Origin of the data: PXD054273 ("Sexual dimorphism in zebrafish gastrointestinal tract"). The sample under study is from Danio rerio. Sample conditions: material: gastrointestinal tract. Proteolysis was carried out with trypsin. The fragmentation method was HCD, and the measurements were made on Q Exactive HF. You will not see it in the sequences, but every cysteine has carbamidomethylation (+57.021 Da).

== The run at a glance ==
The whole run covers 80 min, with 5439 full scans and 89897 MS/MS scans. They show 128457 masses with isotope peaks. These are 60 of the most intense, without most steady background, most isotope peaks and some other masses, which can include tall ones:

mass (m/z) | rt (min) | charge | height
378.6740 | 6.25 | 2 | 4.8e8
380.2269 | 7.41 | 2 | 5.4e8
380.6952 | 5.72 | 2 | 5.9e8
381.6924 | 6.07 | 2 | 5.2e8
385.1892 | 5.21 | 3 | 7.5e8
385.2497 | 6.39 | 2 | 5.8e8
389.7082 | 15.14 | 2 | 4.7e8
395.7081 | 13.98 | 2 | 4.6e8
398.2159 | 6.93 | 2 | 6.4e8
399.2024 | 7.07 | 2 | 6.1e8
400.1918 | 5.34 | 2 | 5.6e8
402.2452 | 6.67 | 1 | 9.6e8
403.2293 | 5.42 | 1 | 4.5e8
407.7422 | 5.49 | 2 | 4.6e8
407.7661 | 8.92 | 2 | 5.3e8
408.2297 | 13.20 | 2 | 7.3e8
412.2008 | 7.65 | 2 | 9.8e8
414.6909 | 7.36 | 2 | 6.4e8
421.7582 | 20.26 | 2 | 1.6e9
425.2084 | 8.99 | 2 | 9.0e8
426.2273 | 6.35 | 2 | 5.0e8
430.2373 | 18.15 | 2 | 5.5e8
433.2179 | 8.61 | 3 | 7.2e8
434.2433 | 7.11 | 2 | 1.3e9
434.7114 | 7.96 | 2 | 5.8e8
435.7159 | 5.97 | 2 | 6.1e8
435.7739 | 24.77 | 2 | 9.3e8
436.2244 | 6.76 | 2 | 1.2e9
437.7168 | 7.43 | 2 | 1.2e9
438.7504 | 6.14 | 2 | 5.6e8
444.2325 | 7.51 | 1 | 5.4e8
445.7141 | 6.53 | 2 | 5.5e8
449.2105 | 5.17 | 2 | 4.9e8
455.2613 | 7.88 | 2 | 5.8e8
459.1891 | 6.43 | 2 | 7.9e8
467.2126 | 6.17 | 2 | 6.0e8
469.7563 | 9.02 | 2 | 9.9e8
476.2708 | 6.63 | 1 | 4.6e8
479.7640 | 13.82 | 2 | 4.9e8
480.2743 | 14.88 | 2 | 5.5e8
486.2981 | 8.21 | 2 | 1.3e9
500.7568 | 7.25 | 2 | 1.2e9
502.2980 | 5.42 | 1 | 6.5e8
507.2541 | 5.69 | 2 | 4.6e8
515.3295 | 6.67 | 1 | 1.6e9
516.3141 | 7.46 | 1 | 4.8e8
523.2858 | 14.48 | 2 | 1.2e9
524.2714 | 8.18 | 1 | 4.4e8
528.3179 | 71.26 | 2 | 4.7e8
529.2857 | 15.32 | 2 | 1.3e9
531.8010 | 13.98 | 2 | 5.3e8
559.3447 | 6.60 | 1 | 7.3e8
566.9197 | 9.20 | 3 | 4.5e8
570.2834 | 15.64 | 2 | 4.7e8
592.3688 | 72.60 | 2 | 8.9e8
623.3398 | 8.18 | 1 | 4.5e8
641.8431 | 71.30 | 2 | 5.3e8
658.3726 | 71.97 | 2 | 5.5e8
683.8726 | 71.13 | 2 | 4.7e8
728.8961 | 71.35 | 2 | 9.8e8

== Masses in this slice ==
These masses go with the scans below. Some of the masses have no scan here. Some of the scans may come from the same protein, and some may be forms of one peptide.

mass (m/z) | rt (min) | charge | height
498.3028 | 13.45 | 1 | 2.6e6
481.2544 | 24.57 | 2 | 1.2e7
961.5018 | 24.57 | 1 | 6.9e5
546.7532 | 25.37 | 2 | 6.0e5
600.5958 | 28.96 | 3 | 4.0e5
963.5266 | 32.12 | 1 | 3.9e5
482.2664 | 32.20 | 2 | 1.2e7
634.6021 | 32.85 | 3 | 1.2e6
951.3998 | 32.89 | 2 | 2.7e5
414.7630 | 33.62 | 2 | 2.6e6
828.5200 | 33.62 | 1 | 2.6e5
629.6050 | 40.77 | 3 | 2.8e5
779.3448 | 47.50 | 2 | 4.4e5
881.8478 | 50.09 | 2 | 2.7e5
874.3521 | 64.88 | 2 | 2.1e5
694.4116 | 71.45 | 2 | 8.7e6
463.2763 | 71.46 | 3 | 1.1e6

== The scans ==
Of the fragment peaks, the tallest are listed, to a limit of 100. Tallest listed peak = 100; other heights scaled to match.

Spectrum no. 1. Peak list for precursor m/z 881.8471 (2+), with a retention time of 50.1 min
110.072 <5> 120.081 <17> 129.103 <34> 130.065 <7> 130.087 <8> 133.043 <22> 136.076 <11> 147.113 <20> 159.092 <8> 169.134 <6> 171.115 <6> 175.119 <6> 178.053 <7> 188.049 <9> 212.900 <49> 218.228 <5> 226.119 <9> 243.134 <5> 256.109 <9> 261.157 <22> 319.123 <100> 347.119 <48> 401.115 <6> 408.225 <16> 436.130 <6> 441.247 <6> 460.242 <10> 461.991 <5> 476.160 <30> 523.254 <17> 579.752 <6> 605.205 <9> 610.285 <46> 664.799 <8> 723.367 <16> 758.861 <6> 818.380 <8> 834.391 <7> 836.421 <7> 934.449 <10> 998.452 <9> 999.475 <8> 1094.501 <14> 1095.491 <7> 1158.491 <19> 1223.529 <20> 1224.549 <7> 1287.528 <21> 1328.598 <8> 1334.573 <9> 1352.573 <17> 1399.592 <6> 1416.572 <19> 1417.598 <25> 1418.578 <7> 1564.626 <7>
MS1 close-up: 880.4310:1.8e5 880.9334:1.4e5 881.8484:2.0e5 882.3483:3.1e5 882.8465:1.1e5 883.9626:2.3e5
First choice: CWEECM(ox)QLSDFNK, 99%
From: Xanthine dehydrogenase/oxidase (xdh, E7F022)
Annotated peaks:
imm F: 120.081
y1-18: 129.103
y1-17: 130.087
a1: 133.043
y1: 147.113
imm W: 159.092
y2: 261.157
a2: 319.123
b2: 347.119
y3: 408.225
internal CM(ox)Q: 436.130
b3: 476.160
y4: 523.254
y9^2: 579.752
b4: 605.205
y5: 610.285
y6: 723.367
y7-17: 834.391
y8: 998.452
y9-64: 1094.501
y9: 1158.491
y10: 1287.528
y11: 1416.572

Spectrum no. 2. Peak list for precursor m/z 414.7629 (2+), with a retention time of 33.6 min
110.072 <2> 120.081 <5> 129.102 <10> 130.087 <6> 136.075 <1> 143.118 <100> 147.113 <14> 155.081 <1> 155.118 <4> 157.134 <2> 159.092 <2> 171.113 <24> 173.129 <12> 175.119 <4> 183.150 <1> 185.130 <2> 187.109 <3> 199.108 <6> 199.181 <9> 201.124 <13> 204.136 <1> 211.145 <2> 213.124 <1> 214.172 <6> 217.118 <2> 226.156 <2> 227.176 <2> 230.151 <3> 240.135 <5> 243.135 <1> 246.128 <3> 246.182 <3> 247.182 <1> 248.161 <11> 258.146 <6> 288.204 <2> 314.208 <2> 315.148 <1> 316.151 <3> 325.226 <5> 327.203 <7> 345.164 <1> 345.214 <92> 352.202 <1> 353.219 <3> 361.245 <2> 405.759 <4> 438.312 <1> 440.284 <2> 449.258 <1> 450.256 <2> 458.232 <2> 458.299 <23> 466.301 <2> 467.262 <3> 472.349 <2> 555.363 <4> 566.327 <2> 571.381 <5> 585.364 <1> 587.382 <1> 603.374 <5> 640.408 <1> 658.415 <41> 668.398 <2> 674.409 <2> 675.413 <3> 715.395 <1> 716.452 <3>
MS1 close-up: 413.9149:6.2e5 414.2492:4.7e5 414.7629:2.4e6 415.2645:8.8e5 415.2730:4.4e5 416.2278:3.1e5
First choice: GLSIIPTK, 99%
From: Xanthine dehydrogenase/oxidase (xdh, E7F022)
Annotated peaks:
y1-18: 129.102
y1-17: 130.087
a2: 143.118
y1: 147.113
b2: 171.113
internal LS-28: 173.129
internal IP-28: 183.150
internal PT: 199.108
internal II-28: 199.181
internal LS: 201.124
internal IP: 211.145
internal II: 227.176
a3: 230.151
b3-18: 240.135
y2: 248.161
b3: 258.146
internal LSI: 314.208
y3-18: 327.203
y3: 345.214
b4-18: 353.219
precursor-18^2: 405.759
y4-18: 440.284
y4: 458.299
b5-18: 466.301
y5: 571.381
y6-18: 640.408
y6: 658.415
Likely also present: KPGPSVSDLIVK, charge 3, m/z 413.91; its peaks: b2 226.156, y2 246.182, b5 467.262, y4 472.349, b6 566.327, y5 587.382, y6 674.409

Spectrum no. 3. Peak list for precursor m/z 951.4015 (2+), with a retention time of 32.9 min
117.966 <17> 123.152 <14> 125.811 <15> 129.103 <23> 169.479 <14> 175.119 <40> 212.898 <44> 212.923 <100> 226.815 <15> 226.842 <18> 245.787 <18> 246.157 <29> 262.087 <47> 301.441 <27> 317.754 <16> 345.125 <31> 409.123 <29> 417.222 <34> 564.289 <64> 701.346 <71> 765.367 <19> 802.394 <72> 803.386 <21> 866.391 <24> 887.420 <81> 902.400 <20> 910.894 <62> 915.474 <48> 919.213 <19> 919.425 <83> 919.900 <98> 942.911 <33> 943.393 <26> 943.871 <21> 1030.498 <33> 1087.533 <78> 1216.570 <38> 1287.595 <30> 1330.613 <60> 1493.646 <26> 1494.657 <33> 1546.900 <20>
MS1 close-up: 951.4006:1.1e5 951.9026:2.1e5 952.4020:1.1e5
First choice: M(ox)NM(ox)YNEGDLTHFNQR, 99%
From: Xanthine dehydrogenase/oxidase (xdh, E7F022)
Annotated peaks:
y1: 175.119
b2: 262.087
b3-64: 345.125
b3: 409.123
y3: 417.222
y4: 564.289
y5: 701.346
y6: 802.394
y7: 915.474
y8: 1030.498
y9: 1087.533
y10: 1216.570
y11: 1330.613

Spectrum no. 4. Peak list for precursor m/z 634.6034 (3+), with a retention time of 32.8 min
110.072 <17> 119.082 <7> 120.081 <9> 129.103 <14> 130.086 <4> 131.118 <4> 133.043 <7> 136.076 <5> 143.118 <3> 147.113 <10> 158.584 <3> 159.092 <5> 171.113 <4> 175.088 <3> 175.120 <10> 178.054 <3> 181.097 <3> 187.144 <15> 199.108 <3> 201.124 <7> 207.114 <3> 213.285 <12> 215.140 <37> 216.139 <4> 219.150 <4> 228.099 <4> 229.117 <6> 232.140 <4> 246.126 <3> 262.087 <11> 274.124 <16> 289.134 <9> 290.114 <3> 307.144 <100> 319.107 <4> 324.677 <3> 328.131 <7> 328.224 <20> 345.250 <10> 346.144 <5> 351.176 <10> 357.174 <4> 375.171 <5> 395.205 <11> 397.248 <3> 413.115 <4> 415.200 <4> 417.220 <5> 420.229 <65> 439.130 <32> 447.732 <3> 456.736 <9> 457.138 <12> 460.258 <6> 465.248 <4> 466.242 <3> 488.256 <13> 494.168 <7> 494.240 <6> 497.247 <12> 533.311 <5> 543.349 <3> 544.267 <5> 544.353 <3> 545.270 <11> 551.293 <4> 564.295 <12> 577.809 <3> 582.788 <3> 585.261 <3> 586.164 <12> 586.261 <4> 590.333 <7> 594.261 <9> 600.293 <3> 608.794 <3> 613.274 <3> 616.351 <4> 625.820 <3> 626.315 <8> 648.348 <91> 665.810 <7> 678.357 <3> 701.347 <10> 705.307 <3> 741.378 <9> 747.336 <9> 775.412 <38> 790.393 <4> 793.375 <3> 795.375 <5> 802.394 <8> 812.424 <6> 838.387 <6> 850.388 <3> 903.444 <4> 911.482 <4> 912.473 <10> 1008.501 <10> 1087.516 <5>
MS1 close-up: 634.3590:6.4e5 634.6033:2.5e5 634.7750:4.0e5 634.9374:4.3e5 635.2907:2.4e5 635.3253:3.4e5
Same neutral mass as scan 3, in a different charge state and at about the same time. The peaks in common include scan 3's b2, y1, y3, y4, y5, y6 and y9.
First choice: M(ox)NM(ox)YNEGDLTHFNQR, 90%
From: Xanthine dehydrogenase/oxidase (xdh, E7F022)
Annotated peaks:
imm H: 110.072
imm F: 120.081
imm Y: 136.076
y1: 175.120
b2: 262.087
y5^2: 351.176
y3: 417.220
y9^2: 544.267
y4: 564.295
y10^2: 608.794
y11^2: 665.810
y5: 701.347
y12^2: 747.336
y6: 802.394
y9: 1087.516

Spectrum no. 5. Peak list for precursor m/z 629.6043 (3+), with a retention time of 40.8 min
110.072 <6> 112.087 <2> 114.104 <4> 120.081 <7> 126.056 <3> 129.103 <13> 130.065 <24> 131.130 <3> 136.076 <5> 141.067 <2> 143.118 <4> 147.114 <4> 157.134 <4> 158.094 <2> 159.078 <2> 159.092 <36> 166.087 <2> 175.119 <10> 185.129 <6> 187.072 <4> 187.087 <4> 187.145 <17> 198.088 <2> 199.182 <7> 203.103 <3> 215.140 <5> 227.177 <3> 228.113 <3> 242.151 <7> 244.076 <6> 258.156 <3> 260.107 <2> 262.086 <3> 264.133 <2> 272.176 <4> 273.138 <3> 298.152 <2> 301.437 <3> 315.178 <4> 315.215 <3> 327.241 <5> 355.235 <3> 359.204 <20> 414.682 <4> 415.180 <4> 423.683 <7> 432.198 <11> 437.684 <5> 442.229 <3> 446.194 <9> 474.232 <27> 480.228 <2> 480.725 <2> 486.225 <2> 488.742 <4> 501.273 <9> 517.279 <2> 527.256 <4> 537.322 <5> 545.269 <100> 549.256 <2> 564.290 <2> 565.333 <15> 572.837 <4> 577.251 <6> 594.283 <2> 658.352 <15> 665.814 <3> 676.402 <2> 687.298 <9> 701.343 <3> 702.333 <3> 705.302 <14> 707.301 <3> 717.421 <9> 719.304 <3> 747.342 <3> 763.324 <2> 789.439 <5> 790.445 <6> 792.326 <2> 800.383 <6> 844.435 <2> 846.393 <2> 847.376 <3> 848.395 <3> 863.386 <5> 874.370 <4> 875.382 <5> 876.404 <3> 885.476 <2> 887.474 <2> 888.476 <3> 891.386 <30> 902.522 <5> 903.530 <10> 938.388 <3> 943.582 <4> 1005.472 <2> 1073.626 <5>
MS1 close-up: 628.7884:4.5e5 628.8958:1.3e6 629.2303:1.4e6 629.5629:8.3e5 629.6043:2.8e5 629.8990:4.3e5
First choice: M(ox)NMYNEGDLTHFNQR picked at isotope +1, 45%; alternatively something unlisted, 55%
From: Xanthine dehydrogenase/oxidase (xdh, E7F022), if the peptide is right
Annotated peaks:
imm H: 110.072
imm R-17: 112.087
imm F: 120.081
imm Y: 136.076
y1-17: 158.094
y1: 175.119
b2-64: 198.088
b2-18: 244.076
b2: 262.086
y4: 564.290
y11^2: 665.814
y5: 701.343
y12^2: 747.342
b13^2: 792.326

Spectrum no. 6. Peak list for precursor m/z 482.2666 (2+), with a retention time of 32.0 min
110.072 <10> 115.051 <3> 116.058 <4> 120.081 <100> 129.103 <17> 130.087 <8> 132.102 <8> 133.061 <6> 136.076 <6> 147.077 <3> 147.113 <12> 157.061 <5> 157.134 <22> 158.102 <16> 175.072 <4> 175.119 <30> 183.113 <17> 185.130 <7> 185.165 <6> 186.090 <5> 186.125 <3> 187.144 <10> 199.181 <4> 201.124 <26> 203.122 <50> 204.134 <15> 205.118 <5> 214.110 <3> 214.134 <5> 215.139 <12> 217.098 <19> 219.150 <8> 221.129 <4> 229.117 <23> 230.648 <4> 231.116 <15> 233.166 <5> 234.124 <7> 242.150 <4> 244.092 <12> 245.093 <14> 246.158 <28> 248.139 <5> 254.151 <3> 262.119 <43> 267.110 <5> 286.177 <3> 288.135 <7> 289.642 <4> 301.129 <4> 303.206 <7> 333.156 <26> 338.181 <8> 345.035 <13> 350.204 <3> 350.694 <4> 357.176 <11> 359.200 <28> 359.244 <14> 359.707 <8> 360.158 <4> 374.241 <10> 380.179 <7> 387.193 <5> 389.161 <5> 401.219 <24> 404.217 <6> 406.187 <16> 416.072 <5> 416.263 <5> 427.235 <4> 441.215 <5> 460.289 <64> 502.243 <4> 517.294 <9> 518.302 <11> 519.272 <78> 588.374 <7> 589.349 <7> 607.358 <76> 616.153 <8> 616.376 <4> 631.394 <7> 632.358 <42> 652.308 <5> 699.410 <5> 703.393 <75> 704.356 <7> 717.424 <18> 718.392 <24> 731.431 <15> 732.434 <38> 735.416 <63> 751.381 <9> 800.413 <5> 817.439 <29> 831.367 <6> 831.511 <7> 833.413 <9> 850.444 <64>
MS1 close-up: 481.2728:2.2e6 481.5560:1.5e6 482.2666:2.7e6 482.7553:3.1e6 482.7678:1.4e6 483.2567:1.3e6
First choice: LDQFTIAR, 99%
From: Xanthine dehydrogenase/oxidase (xdh, E7F022)
Annotated peaks:
imm F: 120.081
y1: 175.119
a2: 201.124
b2: 229.117
y4^2: 230.648
y2: 246.158
internal TIA: 286.177
b3: 357.176
y3: 359.244
y4: 460.289
y5-18: 589.349
y5: 607.358
y6-17: 718.392
y6: 735.416
y7-17: 833.413
y7: 850.444

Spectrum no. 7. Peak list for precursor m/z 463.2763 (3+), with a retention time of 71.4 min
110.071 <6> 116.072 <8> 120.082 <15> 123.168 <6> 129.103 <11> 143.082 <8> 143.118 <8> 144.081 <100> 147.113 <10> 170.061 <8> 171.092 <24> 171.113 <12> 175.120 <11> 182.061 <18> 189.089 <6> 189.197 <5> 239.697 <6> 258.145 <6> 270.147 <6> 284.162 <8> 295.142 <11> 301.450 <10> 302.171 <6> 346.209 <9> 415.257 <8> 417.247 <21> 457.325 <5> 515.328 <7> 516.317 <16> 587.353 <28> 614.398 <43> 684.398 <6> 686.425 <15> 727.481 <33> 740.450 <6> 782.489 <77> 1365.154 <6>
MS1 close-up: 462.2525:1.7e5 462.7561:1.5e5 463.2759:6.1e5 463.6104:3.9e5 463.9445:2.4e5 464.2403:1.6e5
First choice: STILSTVVAVAAQK, 99%
From: Xanthine dehydrogenase/oxidase (xdh, E7F022)
Annotated peaks:
y1-18: 129.103
y1: 147.113
b2: 189.089
y2-17: 258.145
b3-18: 284.162
b3: 302.171
y3: 346.209
b4: 415.257
y4: 417.247
y5: 516.317
y6: 587.353
b7-18: 684.398
y7: 686.425

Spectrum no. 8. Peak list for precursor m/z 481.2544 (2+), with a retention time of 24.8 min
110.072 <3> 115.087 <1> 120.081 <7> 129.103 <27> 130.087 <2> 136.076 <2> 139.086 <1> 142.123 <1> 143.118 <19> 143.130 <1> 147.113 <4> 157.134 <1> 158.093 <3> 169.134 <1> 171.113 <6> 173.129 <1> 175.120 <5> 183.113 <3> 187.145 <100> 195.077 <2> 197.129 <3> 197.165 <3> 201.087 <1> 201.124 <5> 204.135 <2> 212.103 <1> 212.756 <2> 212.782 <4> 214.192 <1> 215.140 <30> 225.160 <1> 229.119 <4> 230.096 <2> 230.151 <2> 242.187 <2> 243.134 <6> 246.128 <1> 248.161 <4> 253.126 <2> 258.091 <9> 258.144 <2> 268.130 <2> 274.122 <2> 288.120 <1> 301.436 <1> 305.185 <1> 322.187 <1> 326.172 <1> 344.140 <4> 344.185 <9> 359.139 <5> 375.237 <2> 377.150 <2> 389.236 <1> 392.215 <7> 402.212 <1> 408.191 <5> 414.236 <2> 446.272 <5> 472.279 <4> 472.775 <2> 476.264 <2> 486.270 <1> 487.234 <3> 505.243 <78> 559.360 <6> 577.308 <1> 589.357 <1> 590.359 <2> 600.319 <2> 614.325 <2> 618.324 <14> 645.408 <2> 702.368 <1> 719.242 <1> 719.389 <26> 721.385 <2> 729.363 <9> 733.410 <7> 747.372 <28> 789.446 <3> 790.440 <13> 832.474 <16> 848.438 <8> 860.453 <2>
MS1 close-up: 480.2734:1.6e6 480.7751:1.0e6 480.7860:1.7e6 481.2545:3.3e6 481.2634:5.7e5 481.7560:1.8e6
First choice: TLEIPCTK, 99%
From: Xanthine dehydrogenase/oxidase (xdh, E7F022)
Annotated peaks:
y1-18: 129.103
y1-17: 130.087
y1: 147.113
a2: 187.145
b2-18: 197.129
b2: 215.140
internal PC-28: 230.096
y2-18: 230.151
internal LE: 243.134
y2: 248.161
y4^2: 253.126
internal PC: 258.091
b3-18: 326.172
b3: 344.185
internal PCT: 359.139
y3: 408.191
y4-18: 487.234
y4: 505.243
y5-18: 600.319
y5: 618.324
y6-18: 729.363
y6: 747.372
y7: 860.453

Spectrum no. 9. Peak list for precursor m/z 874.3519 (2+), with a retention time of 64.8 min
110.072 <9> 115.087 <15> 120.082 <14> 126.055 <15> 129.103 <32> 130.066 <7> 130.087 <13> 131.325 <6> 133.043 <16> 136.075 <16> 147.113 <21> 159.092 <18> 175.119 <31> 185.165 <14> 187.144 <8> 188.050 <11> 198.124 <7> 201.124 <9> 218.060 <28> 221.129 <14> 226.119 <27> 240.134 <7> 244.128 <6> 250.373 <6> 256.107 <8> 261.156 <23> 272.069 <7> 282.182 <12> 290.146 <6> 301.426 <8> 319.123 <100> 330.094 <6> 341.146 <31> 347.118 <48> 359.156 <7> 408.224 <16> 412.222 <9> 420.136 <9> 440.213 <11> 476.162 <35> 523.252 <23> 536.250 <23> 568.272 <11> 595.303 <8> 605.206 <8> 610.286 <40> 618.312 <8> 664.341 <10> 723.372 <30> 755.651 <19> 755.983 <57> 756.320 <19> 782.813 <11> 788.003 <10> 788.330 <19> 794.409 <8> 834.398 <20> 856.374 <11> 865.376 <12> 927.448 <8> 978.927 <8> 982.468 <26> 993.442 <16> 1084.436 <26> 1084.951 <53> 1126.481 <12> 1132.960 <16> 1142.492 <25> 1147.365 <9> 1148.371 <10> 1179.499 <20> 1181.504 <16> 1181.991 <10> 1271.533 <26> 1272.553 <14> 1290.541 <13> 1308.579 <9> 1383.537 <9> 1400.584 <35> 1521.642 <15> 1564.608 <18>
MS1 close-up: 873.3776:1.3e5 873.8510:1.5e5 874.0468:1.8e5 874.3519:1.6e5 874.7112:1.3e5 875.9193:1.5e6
First choice: CWEECMQLSDFNK picked at isotope +1, 99%
From: Xanthine dehydrogenase/oxidase (xdh, E7F022)
Annotated peaks:
imm F: 120.082
y1-18: 129.103
y1-17: 130.087
a1: 133.043
y1: 147.113
imm W: 159.092
y2-17: 244.128
y2: 261.156
a2: 319.123
b2: 347.118
y3: 408.224
internal CMQ: 420.136
b3: 476.162
y4: 523.252
b4: 605.206
y5: 610.286
y6: 723.372
y7-17: 834.398
y8: 982.468
y9: 1142.492
y10: 1271.533
y11: 1400.584

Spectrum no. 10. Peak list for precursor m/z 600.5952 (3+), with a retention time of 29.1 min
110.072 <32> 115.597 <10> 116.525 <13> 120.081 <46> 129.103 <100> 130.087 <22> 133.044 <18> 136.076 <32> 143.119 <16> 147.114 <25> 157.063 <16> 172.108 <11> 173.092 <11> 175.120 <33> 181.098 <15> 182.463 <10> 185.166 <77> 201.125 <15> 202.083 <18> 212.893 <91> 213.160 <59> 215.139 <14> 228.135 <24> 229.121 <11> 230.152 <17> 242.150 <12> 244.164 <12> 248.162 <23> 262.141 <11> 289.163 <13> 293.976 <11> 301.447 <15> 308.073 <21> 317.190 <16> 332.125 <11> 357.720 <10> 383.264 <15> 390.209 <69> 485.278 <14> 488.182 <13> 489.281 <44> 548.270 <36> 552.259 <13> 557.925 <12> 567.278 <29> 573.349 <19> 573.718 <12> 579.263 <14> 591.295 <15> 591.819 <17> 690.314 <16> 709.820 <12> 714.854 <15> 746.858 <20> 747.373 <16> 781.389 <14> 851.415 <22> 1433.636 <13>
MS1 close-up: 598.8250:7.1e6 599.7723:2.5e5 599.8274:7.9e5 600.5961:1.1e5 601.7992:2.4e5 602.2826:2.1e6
First choice: CM(ox)LDRDEDM(ox)LVTGGR, 80%; alternatively something unlisted, 20%
From: Xanthine dehydrogenase/oxidase (xdh, E7F022), if the peptide is right
Annotated peaks:
a1: 133.044
y1: 175.120
y3: 289.163
b2: 308.073
y4: 390.209
y5: 489.281
precursor-64^3: 579.263
y12^2: 690.314
y13-64^2: 714.854
y13^2: 746.858

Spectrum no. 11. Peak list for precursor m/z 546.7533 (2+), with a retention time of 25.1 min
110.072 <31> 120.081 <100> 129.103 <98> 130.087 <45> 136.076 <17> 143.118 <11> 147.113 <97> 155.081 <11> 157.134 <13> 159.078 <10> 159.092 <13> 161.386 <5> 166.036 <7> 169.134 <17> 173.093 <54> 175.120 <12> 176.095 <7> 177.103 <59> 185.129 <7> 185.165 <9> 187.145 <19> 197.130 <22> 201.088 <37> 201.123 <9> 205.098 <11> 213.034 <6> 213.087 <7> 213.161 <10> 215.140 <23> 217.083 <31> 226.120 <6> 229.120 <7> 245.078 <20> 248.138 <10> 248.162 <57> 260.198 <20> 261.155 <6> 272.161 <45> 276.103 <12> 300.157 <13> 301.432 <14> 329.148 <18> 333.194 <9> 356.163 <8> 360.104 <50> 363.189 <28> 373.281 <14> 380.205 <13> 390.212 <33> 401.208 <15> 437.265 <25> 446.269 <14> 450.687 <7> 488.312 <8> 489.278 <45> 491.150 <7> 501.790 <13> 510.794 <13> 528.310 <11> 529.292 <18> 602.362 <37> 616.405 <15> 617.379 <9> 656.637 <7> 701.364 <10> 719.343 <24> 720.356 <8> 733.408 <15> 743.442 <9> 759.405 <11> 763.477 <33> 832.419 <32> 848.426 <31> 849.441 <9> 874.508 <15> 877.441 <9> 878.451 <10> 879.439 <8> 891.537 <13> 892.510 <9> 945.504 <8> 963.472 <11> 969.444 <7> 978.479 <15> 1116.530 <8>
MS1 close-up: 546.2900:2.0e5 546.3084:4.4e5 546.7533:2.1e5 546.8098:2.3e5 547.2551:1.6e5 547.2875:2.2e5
First choice: DEDMLVTGGR, 99%
From: Xanthine dehydrogenase/oxidase (xdh, E7F022)
Annotated peaks:
y1: 175.120
a2: 217.083
b2: 245.078
b3: 360.104
y4: 390.212
y5: 489.278
b4: 491.150
y6: 602.362
y7: 733.408
y8: 848.426

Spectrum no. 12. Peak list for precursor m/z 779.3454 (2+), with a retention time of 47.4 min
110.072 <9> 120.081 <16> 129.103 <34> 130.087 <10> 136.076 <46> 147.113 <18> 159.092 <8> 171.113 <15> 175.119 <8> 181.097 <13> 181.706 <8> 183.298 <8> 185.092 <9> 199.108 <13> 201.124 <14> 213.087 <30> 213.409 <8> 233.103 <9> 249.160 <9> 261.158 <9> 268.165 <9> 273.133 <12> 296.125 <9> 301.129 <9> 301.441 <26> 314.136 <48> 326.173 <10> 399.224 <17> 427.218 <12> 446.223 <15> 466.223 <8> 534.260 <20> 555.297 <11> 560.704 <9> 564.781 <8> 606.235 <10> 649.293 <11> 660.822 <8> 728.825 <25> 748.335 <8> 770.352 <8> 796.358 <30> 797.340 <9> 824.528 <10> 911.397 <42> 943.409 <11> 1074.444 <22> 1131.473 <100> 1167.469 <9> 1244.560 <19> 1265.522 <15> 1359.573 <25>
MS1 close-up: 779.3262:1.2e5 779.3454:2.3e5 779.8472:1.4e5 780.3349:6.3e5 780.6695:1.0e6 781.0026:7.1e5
First choice: TPDLGYDFDTNSGR, 99%
From: Xanthine dehydrogenase/oxidase (xdh, E7F022)
Annotated peaks:
imm F: 120.081
imm Y: 136.076
a2: 171.113
y1: 175.119
b2-18: 181.097
internal PD-28: 185.092
b2: 199.108
internal PD: 213.087
b3-18: 296.125
b3: 314.136
internal PDL: 326.173
a4: 399.224
b4: 427.218
b5-18: 466.223
y5: 534.260
y6: 649.293
y13^2: 728.825
precursor-18^2: 770.352
y7: 796.358
y8: 911.397
y9: 1074.444
y10: 1131.473
y11: 1244.560
y12: 1359.573

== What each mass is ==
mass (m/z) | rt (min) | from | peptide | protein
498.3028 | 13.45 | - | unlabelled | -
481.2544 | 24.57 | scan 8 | TLEIPCTK | xdh
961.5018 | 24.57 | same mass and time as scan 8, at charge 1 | TLEIPCTK | xdh
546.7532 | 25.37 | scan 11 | DEDMLVTGGR | xdh
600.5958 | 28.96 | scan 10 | CM(ox)LDRDEDM(ox)LVTGGR (uncertain) | xdh, if the peptide is right
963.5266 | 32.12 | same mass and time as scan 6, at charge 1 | LDQFTIAR | xdh
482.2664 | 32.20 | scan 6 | LDQFTIAR | xdh
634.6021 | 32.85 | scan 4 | M(ox)NM(ox)YNEGDLTHFNQR | xdh
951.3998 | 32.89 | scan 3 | M(ox)NM(ox)YNEGDLTHFNQR | xdh
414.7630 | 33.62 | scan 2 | GLSIIPTK | xdh
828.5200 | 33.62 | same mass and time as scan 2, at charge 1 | GLSIIPTK | xdh
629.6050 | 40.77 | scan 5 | M(ox)NMYNEGDLTHFNQR picked at isotope +1 (only a guess) | xdh, if the peptide is right
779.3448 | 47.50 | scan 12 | TPDLGYDFDTNSGR | xdh
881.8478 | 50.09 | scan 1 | CWEECM(ox)QLSDFNK | xdh
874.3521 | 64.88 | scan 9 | CWEECMQLSDFNK picked at isotope +1 | xdh
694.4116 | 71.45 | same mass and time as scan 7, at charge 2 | STILSTVVAVAAQK | xdh
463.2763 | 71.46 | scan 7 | STILSTVVAVAAQK | xdh

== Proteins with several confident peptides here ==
- Scans 1, 2, 3, 4, 6, 7, 8, 9, 11 and 12: 8 peptides of Xanthine dehydrogenase/oxidase (xdh, E7F022). These scans cover residues 827-840, 852-861, 966-1001, 1019-1026, 1075-1082 and 1157-1170 of its 1351 residues. Scans 5 and 10 may belong here too.